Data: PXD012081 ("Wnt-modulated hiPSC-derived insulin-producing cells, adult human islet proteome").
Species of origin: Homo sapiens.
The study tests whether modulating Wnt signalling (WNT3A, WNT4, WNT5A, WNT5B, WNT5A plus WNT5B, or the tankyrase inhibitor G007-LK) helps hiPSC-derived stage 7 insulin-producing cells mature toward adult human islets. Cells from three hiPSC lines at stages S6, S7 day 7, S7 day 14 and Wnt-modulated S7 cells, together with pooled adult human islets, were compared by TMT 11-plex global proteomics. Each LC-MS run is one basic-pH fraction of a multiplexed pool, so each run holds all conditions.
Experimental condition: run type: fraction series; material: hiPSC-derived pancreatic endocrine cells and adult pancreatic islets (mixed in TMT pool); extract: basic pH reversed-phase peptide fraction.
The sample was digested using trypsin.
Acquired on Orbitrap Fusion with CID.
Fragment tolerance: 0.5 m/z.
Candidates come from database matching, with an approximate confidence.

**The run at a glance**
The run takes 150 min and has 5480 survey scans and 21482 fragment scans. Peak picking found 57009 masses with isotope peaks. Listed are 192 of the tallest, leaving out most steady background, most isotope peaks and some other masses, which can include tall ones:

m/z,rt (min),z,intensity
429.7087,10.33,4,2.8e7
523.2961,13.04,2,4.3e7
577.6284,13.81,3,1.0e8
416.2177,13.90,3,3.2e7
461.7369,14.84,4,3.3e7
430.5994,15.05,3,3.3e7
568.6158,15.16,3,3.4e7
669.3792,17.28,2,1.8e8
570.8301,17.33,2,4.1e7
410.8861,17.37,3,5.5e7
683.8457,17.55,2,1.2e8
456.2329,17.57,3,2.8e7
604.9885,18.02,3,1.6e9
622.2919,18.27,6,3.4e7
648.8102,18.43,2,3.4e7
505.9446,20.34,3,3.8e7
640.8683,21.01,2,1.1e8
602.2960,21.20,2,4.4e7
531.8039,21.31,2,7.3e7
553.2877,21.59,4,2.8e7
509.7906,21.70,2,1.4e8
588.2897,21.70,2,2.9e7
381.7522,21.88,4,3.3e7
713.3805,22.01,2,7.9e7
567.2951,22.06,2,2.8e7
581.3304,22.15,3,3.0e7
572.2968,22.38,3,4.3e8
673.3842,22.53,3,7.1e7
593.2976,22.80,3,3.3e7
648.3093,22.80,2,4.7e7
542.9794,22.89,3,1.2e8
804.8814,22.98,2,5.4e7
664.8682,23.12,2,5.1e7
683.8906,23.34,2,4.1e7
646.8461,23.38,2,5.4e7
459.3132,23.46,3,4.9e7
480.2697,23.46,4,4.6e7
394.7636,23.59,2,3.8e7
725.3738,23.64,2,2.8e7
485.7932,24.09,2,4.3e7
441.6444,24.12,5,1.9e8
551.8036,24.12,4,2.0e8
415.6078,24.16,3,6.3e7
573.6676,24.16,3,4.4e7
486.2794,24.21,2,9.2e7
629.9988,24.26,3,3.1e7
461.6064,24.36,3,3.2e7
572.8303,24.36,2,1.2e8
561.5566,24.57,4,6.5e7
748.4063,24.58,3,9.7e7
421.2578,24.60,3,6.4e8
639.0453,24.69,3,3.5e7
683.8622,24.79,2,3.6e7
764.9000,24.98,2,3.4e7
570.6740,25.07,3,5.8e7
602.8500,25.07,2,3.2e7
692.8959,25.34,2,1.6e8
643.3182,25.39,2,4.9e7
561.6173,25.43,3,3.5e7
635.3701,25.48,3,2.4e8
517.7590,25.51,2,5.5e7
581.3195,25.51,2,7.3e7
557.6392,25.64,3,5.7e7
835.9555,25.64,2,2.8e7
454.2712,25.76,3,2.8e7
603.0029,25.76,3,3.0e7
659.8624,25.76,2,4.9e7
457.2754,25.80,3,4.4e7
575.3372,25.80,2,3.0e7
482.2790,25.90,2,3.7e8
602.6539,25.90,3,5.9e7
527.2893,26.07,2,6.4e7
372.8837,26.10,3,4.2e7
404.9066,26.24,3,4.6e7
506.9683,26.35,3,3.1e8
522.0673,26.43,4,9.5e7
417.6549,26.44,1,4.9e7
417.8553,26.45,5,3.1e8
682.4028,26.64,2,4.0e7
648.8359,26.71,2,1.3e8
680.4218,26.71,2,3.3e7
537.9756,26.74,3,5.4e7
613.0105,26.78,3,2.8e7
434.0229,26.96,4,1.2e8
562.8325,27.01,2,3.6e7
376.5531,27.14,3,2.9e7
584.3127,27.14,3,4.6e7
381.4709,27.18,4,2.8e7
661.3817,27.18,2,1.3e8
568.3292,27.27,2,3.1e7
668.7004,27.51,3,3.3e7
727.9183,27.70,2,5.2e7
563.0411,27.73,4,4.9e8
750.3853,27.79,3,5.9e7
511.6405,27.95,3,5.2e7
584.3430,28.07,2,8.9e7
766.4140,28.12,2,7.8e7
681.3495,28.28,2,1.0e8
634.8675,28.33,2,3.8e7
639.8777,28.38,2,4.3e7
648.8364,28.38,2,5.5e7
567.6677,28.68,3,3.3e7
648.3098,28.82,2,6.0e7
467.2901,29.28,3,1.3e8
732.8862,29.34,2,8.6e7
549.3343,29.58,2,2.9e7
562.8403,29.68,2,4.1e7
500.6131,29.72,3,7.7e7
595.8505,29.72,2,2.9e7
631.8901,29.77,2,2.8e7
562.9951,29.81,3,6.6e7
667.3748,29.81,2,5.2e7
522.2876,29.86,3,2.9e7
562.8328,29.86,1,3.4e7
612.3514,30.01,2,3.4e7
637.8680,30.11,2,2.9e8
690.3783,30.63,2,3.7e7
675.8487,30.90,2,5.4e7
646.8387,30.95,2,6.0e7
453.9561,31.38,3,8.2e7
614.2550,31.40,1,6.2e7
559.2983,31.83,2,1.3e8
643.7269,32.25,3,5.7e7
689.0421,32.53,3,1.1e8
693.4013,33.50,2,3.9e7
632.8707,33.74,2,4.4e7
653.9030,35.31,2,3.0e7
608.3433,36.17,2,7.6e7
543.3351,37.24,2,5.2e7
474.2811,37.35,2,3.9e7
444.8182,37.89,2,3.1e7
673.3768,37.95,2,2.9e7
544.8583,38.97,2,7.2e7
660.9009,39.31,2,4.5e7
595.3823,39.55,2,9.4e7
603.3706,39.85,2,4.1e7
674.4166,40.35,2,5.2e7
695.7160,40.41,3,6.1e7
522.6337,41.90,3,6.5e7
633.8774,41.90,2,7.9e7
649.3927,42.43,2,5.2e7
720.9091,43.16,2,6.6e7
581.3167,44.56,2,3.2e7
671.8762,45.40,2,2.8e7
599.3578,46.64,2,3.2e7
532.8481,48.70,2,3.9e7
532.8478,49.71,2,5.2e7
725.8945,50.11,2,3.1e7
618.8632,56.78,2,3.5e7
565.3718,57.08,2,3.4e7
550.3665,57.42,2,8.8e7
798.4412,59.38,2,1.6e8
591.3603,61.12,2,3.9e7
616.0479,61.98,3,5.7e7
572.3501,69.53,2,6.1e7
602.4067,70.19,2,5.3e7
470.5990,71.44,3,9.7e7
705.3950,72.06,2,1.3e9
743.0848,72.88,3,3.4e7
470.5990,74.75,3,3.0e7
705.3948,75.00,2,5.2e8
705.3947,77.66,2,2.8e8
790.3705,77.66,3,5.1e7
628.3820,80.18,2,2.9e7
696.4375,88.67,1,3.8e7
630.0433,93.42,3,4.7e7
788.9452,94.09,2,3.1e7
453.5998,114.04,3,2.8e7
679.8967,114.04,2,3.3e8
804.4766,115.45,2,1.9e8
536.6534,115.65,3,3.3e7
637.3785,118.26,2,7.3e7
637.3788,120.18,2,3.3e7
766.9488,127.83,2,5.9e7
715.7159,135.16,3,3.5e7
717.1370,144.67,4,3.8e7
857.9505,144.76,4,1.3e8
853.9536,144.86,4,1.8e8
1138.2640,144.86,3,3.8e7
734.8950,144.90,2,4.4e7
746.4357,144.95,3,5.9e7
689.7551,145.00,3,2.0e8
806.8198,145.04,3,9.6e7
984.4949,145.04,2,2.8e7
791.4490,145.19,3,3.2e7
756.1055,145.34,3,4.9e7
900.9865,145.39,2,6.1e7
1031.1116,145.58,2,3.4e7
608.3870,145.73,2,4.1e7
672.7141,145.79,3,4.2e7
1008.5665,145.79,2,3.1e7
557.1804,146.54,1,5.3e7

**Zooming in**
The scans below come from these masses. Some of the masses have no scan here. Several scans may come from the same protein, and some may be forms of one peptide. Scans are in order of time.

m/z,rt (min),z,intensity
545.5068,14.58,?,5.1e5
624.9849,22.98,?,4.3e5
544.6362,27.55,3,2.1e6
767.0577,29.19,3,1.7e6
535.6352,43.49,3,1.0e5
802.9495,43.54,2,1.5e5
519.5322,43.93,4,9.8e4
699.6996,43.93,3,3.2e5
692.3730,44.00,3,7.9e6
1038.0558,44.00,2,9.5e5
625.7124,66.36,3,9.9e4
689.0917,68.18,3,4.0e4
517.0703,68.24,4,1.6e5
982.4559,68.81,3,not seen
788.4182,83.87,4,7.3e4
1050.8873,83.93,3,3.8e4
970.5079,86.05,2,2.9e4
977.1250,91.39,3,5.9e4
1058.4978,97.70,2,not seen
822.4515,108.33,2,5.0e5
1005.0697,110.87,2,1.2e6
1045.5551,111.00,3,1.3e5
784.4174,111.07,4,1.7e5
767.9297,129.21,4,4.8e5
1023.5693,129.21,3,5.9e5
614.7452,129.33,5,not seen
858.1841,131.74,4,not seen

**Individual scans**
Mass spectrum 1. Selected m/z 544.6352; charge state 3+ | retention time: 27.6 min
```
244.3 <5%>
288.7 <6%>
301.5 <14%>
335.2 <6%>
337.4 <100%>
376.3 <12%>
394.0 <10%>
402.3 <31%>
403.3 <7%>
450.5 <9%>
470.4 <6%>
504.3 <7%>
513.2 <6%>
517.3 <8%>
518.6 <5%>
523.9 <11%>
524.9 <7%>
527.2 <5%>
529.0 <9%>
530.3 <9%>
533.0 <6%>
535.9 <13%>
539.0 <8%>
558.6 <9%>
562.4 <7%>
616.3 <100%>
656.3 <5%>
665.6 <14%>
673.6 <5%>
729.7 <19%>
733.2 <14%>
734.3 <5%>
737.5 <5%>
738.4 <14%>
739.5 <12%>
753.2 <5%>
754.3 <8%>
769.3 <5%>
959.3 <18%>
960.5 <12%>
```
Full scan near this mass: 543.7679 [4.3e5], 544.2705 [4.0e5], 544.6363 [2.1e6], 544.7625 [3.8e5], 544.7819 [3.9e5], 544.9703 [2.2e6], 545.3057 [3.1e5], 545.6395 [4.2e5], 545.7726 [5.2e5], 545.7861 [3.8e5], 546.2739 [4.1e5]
Explained peaks: 244.3 b2++, 337.4 b4++, 394.0 b5++, 402.3 y3, 403.3 y3 M+1, 450.5 b6++, 470.4 b2-NH3, 517.3 y4, 529.0 y9-H2O++, 530.3 a3, 558.6 b8++, 616.3 b9++, 665.6 b10++, 673.6 b4, 729.7 b11++, 733.2 y6, 734.3 y6 M+1, 959.3 y8
Candidates, best first:
#1 (+229.16)-TRADLISEDVQR (very high)
Protein: Rho guanine nucleotide exchange factor 1 (ARHGEF1, Q92888)

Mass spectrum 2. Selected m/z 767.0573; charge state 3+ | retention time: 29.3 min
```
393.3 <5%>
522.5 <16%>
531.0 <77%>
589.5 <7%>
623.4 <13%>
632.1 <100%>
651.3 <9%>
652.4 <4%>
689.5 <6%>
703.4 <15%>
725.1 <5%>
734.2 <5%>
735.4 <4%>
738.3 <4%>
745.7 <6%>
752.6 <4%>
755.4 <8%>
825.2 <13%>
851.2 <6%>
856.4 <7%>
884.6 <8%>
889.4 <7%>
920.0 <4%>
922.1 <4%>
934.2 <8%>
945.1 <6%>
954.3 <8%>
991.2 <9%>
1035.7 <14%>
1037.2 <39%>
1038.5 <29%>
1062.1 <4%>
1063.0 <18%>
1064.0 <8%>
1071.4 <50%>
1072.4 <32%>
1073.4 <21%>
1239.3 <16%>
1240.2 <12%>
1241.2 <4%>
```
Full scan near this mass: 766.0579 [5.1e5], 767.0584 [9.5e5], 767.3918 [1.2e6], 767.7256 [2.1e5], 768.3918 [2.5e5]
Explained peaks: 393.3 b1, 531.0 y8++, 623.4 a3 or y10-NH3++, 632.1 y10++, 651.3 b3, 652.4 b3 M+1, 689.5 y11++, 725.1 y12++, 738.3 b4, 825.2 y14++, 851.2 b5, 884.6 b12++, 889.4 y15++, 934.2 b13++, 945.1 y16-H2O++, 954.3 y16++, 991.2 b14++, 1037.2 b7, 1063.0 b16++, 1239.3 b9, 1240.2 b9 M+1
Candidates, best first:
#1 (+229.16)-YEESLADSDNK(+229.16)GVNSGR (very high)
Protein: Nipped-B-like protein (NIPBL, Q6KC79)

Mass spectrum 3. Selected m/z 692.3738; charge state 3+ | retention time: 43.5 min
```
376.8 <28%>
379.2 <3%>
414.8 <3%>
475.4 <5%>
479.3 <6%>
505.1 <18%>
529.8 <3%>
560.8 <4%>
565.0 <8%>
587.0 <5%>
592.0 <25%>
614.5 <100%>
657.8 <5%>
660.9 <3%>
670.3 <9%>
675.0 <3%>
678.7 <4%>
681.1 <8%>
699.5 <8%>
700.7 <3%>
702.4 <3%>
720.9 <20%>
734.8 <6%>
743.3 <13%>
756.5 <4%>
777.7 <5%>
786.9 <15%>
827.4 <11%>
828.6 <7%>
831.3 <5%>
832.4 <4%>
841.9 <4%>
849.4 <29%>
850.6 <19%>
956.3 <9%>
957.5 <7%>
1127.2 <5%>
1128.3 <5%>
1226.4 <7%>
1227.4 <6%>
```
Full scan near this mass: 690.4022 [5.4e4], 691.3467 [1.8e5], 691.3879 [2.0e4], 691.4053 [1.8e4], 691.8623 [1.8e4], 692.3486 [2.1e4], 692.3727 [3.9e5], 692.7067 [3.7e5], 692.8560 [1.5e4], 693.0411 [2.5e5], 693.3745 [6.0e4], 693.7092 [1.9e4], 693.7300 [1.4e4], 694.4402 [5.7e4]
Explained peaks: 699.5 b4, 700.7 b4 M+1, 702.4 y4-H2O, 743.3 b12++, 756.5 b5, 786.9 b13++, 827.4 b6, 828.6 b6 M+1, 831.3 y5-H2O, 849.4 y5, 956.3 b7
Candidates, best first:
#1 (+229.16)-VEQLGAEGNVEESQK(+229.16) (very high)
Protein: Putative RNA-binding protein Luc7-like 2 (LUC7L2, Q9Y383)

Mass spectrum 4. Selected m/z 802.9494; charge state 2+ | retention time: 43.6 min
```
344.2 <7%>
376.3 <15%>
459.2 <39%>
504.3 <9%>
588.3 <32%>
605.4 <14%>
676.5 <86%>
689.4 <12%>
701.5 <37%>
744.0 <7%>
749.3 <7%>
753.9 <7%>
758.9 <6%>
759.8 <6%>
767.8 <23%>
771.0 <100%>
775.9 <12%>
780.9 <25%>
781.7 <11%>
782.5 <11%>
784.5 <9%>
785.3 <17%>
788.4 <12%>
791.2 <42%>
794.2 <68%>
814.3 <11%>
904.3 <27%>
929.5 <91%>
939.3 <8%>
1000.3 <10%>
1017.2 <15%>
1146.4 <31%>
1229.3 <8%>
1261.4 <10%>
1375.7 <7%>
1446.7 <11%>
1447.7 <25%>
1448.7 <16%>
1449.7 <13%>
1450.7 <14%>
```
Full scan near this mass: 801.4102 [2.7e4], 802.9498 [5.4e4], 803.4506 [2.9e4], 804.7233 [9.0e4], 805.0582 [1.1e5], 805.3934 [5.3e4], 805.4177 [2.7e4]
Explained peaks: 344.2 b1, 376.3 y1, 459.2 b2, 504.3 y2, 588.3 b3, 605.4 y3, 676.5 y4, 701.5 b4, 791.2 y5, 794.2 p-H2O++, 814.3 b5, 904.3 y6, 929.5 b6, 1000.3 b7, 1146.4 y8, 1261.4 y9
Candidates, best first:
#1 (+229.16)-NDEIIDATQK(+229.16) (very high)
Protein: Histone-lysine N-methyltransferase SETD2 (SETD2, Q9BYW2)

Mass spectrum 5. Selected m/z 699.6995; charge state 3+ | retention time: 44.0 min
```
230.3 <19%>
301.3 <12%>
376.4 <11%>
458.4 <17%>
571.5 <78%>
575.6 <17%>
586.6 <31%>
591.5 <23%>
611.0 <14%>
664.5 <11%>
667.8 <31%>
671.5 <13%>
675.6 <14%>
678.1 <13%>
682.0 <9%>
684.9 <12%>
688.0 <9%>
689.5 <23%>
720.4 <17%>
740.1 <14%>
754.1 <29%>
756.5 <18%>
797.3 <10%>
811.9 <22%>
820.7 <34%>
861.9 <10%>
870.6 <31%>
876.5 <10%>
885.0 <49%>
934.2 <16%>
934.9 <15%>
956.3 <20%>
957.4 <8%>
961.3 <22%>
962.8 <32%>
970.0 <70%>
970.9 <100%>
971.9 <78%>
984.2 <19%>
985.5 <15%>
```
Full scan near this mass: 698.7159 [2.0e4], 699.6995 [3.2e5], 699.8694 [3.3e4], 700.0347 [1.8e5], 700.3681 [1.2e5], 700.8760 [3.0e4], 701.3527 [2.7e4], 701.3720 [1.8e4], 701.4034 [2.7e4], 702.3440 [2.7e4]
Explained peaks: 301.3 a1, 376.4 y1, 458.4 b2, 571.5 y8++, 586.6 b3, 591.5 y3, 671.5 y10++ or a4, 689.5 b11++, 720.4 y4, 754.1 b12++, 756.5 b5 or y12++, 820.7 y13++, 861.9 b14++, 885.0 y14++, 970.9 y6, 971.9 y6 M+1
Candidates, best first:
#1 (+229.16)-VEQLGAEGNVEESQK(+229.16) and a sodium ion in place of a proton (+21.982 Da), position not fixed by the fragments (high)
Protein: Putative RNA-binding protein Luc7-like 2 (LUC7L2, Q9Y383)

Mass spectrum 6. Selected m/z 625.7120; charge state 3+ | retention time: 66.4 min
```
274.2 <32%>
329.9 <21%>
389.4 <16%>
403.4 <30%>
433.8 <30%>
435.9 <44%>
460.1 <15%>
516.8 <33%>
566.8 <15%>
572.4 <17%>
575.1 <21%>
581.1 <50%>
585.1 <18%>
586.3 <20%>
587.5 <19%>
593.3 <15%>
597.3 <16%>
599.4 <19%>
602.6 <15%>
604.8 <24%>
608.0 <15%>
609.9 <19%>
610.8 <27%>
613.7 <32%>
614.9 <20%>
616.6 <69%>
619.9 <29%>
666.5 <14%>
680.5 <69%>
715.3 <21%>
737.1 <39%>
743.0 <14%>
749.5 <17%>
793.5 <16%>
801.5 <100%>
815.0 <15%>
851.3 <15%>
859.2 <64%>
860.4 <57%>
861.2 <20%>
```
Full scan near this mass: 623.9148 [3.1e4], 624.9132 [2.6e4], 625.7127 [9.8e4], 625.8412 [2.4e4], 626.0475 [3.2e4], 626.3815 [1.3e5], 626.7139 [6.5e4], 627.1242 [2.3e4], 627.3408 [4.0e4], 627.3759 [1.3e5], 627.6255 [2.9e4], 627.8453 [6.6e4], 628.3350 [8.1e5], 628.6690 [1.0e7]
Explained peaks: 274.2 y2, 329.9 b2++, 403.4 y3 or b3++, 460.1 b4++, 516.8 b5++, 581.1 b6++, 616.6 b7++, 619.9 p-H2O+++, 680.5 b8++, 715.3 y6, 737.1 b9++, 801.5 b10++, 851.3 b11++
Candidates, best first:
#1 (+229.16)-K(+229.16)AFLNQAQIEVR (very high)
Protein: Dual specificity tyrosine-phosphorylation-regulated kinase 1A (DYRK1A, Q13627)

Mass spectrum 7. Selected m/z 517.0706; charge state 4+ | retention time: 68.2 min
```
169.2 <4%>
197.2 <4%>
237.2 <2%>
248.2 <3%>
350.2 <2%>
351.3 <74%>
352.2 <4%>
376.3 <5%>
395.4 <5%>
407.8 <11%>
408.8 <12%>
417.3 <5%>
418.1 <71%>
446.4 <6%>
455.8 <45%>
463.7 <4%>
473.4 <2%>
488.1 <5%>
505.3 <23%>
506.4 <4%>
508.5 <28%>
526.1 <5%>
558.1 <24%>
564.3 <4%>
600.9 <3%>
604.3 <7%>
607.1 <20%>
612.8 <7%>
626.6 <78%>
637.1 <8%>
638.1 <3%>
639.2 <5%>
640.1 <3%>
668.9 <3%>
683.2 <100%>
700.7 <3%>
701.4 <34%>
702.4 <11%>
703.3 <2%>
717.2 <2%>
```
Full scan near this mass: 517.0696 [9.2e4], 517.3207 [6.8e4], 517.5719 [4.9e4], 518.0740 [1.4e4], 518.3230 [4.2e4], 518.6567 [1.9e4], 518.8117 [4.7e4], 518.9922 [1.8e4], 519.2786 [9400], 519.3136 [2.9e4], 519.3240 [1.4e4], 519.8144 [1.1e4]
Explained peaks: 351.3 y4++ or y7+++, 376.3 y1, 407.8 y5++, 418.1 b7+++, 455.8 b8+++, 505.3 y2, 506.4 y2 M+1, 508.5 b5++, 558.1 b6++, 604.3 y3, 626.6 b7++, 683.2 b8++, 701.4 y4, 702.4 y4 M+1
Candidates, best first:
#1 (+229.16)-GK(+229.16)IEEVHLPVEK(+229.16) (very high)
Protein: Protein arginine N-methyltransferase 3 (PRMT3, O60678)

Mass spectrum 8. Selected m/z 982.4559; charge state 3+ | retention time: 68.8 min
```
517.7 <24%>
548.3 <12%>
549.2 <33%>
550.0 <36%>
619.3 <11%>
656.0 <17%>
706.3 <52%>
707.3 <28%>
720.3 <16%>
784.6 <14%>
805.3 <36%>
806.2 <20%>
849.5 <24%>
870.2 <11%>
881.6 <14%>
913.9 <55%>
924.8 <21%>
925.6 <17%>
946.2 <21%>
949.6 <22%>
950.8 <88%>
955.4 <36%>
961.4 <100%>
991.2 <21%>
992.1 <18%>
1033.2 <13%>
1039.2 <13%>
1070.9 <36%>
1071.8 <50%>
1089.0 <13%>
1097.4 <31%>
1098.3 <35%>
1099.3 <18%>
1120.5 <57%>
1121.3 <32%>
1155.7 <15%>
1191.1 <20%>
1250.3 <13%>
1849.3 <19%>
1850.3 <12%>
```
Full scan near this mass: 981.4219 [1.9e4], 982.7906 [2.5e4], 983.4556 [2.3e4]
Explained peaks: 548.3 y5, 549.2 b7++, 619.3 y6, 706.3 y7, 707.3 y7 M+1, 720.3 b10++, 784.6 b11++, 805.3 y8, 806.2 y8 M+1, 913.9 b13++, 924.8 y17++, 991.2 y10, 1039.2 y19++, 1070.9 b16++, 1097.4 b7, 1120.5 y11 or b17++
Candidates, best first:
#1 (+229.16)-LLM(+15.99)EHLDPDEEEEEGEVSASTNAR (high)
Protein: Nipped-B-like protein (NIPBL, Q6KC79)

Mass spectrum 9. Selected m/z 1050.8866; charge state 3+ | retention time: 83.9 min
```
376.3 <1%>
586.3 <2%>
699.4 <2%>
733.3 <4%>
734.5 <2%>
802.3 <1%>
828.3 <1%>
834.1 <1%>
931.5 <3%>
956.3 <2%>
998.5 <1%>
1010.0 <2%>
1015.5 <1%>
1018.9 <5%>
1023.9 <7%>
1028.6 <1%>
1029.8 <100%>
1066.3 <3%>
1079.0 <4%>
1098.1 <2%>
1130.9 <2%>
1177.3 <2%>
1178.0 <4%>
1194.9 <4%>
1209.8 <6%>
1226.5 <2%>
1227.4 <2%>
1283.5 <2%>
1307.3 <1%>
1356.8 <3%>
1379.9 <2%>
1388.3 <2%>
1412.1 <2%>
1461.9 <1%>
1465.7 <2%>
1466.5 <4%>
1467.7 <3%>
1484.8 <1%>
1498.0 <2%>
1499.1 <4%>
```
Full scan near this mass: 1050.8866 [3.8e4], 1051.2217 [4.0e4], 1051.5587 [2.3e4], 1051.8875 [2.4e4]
Explained peaks: 733.3 y4, 734.5 y4 M+1, 956.3 b7, 1079.0 b16++, 1209.8 b18++, 1388.3 b21++, 1466.5 b12-H2O
Candidates, best first:
#1 (+229.16)-VEQLGAEGNVEESQK(+229.16)VM(+15.99)DEVEK(+229.16) (high)
Protein: Putative RNA-binding protein Luc7-like 2 (LUC7L2, Q9Y383)

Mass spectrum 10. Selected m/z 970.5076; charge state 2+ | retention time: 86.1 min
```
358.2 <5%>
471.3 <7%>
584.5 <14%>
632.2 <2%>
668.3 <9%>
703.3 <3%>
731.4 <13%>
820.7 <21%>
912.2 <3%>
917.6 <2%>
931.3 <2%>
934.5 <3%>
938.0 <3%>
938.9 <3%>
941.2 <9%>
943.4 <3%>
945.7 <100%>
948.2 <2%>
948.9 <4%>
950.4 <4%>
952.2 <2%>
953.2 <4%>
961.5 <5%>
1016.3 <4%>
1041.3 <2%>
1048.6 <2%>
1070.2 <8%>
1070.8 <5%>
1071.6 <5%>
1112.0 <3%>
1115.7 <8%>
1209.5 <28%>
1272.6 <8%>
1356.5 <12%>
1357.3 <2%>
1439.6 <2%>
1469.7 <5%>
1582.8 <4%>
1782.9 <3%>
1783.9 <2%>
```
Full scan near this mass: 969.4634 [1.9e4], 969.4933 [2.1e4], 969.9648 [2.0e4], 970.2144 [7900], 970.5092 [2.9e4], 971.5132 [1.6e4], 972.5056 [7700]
Explained peaks: 358.2 b1, 471.3 b2, 584.5 b3, 668.3 y7, 703.3 a4, 731.4 b4, 912.2 y9, 961.5 p-H2O++, 1209.5 y12, 1272.6 b9, 1356.5 y13, 1357.3 y13 M+1, 1469.7 y14, 1582.8 y15
Candidates, best first:
#1 (+229.16)-QLLFPAEEDNGAGPPR (very high)
Protein: Rho guanine nucleotide exchange factor 1 (ARHGEF1, Q92888)

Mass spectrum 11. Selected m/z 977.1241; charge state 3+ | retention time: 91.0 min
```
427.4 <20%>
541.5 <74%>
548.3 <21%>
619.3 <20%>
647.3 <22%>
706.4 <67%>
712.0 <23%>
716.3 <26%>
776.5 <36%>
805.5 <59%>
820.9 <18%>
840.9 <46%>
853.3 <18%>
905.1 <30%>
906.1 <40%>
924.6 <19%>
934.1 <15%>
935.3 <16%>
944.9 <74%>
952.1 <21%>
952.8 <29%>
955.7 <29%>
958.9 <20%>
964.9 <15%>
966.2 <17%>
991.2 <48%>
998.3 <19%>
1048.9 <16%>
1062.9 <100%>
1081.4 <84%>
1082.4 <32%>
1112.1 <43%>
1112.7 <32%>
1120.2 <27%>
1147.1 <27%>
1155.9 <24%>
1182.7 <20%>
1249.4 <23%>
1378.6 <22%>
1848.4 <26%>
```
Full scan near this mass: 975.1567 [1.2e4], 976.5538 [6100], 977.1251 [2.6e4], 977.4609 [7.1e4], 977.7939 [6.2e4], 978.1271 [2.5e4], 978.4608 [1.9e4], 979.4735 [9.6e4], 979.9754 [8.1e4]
Against scan 8, the neutral mass is about 16.00 Da lighter. Shared peaks include that scan's y5, y6, y7, y8, y10 and y17++. Moved by the same mass, divided by the ion's charge: scan 8's b7 to 1081.4, b7++ to 541.5, b10++ to 712.0, b11++ to 776.5, b16++ to 1062.9.
Explained peaks: 427.4 b5++, 541.5 b7++, 548.3 y5, 619.3 y6, 647.3 b9++, 706.4 y7, 712.0 b10++, 716.3 b4, 776.5 b11++, 805.5 y8, 840.9 b12++, 853.3 b5, 905.1 b13++, 924.6 y17++, 934.1 y9, 966.2 b6, 991.2 y10, 998.3 b15++, 1062.9 b16++, 1081.4 b7, 1082.4 b7 M+1, 1112.1 b17++, 1120.2 y11, 1147.1 b18-H2O++, 1155.9 b18++, 1182.7 b19-H2O++, 1249.4 y12, 1378.6 y13 or b23++, 1848.4 y17
Candidates, best first:
#1 (+229.16)-LLMEHLDPDEEEEEGEVSASTNAR (very high)
Protein: Nipped-B-like protein (NIPBL, Q6KC79)

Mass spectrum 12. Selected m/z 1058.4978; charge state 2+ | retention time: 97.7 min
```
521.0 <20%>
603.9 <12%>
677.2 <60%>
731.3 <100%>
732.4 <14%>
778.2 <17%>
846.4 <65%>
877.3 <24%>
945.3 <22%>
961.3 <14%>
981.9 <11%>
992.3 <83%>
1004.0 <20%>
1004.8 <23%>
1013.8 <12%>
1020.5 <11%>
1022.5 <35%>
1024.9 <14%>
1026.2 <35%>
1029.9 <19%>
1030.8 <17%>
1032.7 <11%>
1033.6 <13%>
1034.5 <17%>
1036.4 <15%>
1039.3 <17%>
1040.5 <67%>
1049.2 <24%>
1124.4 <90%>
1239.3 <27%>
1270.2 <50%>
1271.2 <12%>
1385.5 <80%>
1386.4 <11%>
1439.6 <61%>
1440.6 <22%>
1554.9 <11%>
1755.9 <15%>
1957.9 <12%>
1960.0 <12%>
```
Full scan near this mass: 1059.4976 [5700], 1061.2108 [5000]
Explained peaks: 677.2 b4, 731.3 y6, 732.4 y6 M+1, 778.2 b5, 846.4 y7, 877.3 b6, 961.3 y8, 992.3 b7, 1049.2 p-H2O++, 1124.4 y9, 1270.2 b9, 1271.2 b9 M+1, 1385.5 b10, 1386.4 b10 M+1, 1439.6 y12, 1440.6 y12 M+1
Candidates, best first:
#1 (+229.16)-MNSDTVDYDDAC(+57.02)LIVR (very high)
Protein: Nipped-B-like protein (NIPBL, Q6KC79)

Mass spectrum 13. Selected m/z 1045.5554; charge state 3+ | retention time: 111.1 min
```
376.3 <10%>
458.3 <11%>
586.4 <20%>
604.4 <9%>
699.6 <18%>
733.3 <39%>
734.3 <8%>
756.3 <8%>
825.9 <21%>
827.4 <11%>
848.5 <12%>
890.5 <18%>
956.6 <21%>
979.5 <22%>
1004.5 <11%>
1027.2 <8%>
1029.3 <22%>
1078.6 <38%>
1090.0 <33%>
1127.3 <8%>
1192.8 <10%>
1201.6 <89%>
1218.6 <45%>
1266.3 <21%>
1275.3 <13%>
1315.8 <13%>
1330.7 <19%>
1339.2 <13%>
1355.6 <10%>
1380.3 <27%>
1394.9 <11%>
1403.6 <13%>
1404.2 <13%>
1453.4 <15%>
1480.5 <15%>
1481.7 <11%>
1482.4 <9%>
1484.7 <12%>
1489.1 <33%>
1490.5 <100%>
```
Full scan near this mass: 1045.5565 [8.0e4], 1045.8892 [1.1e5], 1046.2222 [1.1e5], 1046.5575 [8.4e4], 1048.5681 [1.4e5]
Relative to scan 9, the neutral mass is about 15.99 Da lighter. Shared peaks include that scan's b7 and y4. Moved by the same mass, divided by the ion's charge: scan 9's b18++ to 1201.6, b21++ to 1380.3.
Explained peaks: 376.3 y1, 458.3 b2, 586.4 b3, 604.4 y3, 699.6 b4, 733.3 y4, 734.3 y4 M+1, 825.9 y10++, 827.4 b6, 848.5 y5, 890.5 y11++, 956.6 b7, 979.5 y6, 1004.5 y13++, 1029.3 b15++, 1078.6 y7, 1090.0 y15++, 1192.8 b18-H2O++, 1201.6 b18++, 1218.6 y18++, 1266.3 b19++ or y19-H2O++, 1275.3 y19++, 1315.8 b20++, 1339.2 y20++, 1380.3 b21++, 1394.9 y21-H2O++, 1403.6 y21++, 1484.7 b12
Candidates, best first:
#1 (+229.16)-VEQLGAEGNVEESQK(+229.16)VMDEVEK(+229.16) (very high)
Protein: Putative RNA-binding protein Luc7-like 2 (LUC7L2, Q9Y383)

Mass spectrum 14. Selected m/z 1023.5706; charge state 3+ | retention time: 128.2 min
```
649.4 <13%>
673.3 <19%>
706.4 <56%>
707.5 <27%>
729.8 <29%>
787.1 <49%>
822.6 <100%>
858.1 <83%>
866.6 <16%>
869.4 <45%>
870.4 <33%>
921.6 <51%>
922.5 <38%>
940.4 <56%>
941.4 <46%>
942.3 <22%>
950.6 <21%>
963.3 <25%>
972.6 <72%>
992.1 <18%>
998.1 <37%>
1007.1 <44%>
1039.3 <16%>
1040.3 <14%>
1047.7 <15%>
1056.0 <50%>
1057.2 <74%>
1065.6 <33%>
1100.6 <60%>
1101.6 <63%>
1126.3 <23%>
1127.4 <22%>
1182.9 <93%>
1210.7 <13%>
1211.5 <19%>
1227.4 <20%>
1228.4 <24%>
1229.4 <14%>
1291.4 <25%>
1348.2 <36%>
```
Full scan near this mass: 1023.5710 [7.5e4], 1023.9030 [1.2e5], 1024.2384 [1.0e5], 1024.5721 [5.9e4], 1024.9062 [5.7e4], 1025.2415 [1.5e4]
Explained peaks: 649.4 y3, 673.3 b8++, 706.4 y4, 707.5 y4 M+1, 729.8 b9++, 869.4 y5, 921.6 b13++, 940.4 y6, 992.1 y16++, 1039.3 y7, 1065.6 b16++, 1100.6 b17++, 1126.3 y8 or y19-NH3++, 1210.7 b19++, 1227.4 y9
Candidates, best first:
#1 (+229.16)-DK(+229.16)VLTAEELNAAQTSVAYGC(+57.02)IK(+229.16) (high)
Protein: Arginine--tRNA ligase, cytoplasmic (RARS1, P54136)

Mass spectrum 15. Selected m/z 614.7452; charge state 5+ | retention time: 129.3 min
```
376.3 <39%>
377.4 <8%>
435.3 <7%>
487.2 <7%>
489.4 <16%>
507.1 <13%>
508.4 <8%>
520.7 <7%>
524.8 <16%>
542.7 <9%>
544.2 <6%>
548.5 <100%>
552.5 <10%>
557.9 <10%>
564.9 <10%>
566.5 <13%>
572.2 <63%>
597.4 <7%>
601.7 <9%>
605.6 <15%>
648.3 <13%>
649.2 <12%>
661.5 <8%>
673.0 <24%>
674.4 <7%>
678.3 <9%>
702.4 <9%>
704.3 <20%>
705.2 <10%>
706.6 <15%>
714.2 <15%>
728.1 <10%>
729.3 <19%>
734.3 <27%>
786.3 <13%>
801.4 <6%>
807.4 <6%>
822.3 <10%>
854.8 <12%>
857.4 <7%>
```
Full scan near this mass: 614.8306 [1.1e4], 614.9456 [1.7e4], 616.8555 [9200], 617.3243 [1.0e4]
Explained peaks: 376.3 y1, 377.4 y1 M+1, 435.3 y5++, 489.4 y2, 508.4 b5++, 673.0 b8++, 674.4 a2, 678.3 y10++, 702.4 b2, 714.2 y11++, 801.4 b3, 822.3 b11++, 857.4 b12++
Candidates, best first:
#1 (+229.16)-DK(+229.16)VLTAEELNAAQTSVAYGC(+57.02)IK(+229.16) with an M+1 precursor (very high)
Protein: Arginine--tRNA ligase, cytoplasmic (RARS1, P54136)

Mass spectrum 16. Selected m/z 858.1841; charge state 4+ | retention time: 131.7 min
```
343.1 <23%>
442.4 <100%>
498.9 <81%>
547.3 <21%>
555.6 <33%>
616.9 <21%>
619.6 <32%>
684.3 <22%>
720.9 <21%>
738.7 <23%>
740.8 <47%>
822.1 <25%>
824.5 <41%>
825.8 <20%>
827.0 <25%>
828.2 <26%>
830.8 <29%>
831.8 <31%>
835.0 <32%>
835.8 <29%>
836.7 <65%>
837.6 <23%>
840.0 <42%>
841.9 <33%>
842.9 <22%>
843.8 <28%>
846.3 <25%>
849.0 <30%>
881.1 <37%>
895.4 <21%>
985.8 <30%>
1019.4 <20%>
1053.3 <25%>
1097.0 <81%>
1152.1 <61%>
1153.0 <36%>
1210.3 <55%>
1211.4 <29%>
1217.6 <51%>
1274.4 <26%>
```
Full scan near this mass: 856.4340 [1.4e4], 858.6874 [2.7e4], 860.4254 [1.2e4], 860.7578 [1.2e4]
Explained peaks: 343.1 b4++ or b1, 442.4 b6++, 498.9 b7++, 547.3 b3, 555.6 b8++, 619.6 b9++, 684.3 b4, 720.9 b11++, 738.7 y13++, 740.8 b18+++, 822.1 b20+++, 824.5 y15++, 881.1 y16++, 895.4 y8, 1053.3 y19++, 1097.0 y20++, 1217.6 y22++, 1274.4 y23++
Candidates, best first:
#1 (+229.16)-LFGHAQLIQSDDDIGDHQPFANAHDVLAR (very high)
Protein: Transmembrane protein 9B (TMEM9B, Q9NQ34)

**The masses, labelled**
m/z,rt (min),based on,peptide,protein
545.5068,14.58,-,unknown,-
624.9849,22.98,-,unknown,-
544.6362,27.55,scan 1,(+229.16)-TRADLISEDVQR,ARHGEF1
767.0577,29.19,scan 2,(+229.16)-YEESLADSDNK(+229.16)GVNSGR,NIPBL
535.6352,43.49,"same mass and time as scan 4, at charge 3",(+229.16)-NDEIIDATQK(+229.16),SETD2
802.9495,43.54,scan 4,(+229.16)-NDEIIDATQK(+229.16),SETD2
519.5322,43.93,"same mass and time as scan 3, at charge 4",(+229.16)-VEQLGAEGNVEESQK(+229.16),LUC7L2
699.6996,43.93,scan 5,(+229.16)-VEQLGAEGNVEESQK(+229.16) with a sodium ion in place of a proton (+21.982 Da) (unlocalised),LUC7L2
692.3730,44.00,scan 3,(+229.16)-VEQLGAEGNVEESQK(+229.16),LUC7L2
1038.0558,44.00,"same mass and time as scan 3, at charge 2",(+229.16)-VEQLGAEGNVEESQK(+229.16),LUC7L2
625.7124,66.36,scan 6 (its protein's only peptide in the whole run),(+229.16)-K(+229.16)AFLNQAQIEVR,DYRK1A (rests on one peptide)
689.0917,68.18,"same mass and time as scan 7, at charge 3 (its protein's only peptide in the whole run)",(+229.16)-GK(+229.16)IEEVHLPVEK(+229.16),PRMT3 (rests on one peptide)
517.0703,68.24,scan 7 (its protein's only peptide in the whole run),(+229.16)-GK(+229.16)IEEVHLPVEK(+229.16),PRMT3 (rests on one peptide)
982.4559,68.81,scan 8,(+229.16)-LLM(+15.99)EHLDPDEEEEEGEVSASTNAR,NIPBL
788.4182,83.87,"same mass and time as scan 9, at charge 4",(+229.16)-VEQLGAEGNVEESQK(+229.16)VM(+15.99)DEVEK(+229.16),LUC7L2
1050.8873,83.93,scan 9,(+229.16)-VEQLGAEGNVEESQK(+229.16)VM(+15.99)DEVEK(+229.16),LUC7L2
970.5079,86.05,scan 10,(+229.16)-QLLFPAEEDNGAGPPR,ARHGEF1
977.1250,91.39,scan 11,(+229.16)-LLMEHLDPDEEEEEGEVSASTNAR,NIPBL
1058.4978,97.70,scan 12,(+229.16)-MNSDTVDYDDAC(+57.02)LIVR,NIPBL
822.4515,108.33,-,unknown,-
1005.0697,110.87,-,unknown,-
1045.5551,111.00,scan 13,(+229.16)-VEQLGAEGNVEESQK(+229.16)VMDEVEK(+229.16),LUC7L2
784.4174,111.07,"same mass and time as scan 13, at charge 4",(+229.16)-VEQLGAEGNVEESQK(+229.16)VMDEVEK(+229.16),LUC7L2
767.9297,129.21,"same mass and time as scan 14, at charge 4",(+229.16)-DK(+229.16)VLTAEELNAAQTSVAYGC(+57.02)IK(+229.16),RARS1
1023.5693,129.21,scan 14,(+229.16)-DK(+229.16)VLTAEELNAAQTSVAYGC(+57.02)IK(+229.16),RARS1
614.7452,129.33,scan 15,(+229.16)-DK(+229.16)VLTAEELNAAQTSVAYGC(+57.02)IK(+229.16) with an M+1 precursor,RARS1
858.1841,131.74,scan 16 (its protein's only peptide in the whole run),(+229.16)-LFGHAQLIQSDDDIGDHQPFANAHDVLAR,TMEM9B (rests on one peptide)

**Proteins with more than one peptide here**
- Scans 1 and 10: 2 peptides of Rho guanine nucleotide exchange factor 1 (ARHGEF1, Q92888). These scans cover residues 125-136 and 836-851 of its 912 residues.
- Scans 2, 8, 11 and 12: 3 peptides of Nipped-B-like protein (NIPBL, Q6KC79). These scans cover residues 1743-1758, 1985-2001 and 2623-2646 of its 2804 residues.
- Scans 3, 5, 9 and 13: 2 peptides of Putative RNA-binding protein Luc7-like 2 (LUC7L2, Q9Y383). These scans cover residues 140-161 of its 392 residues.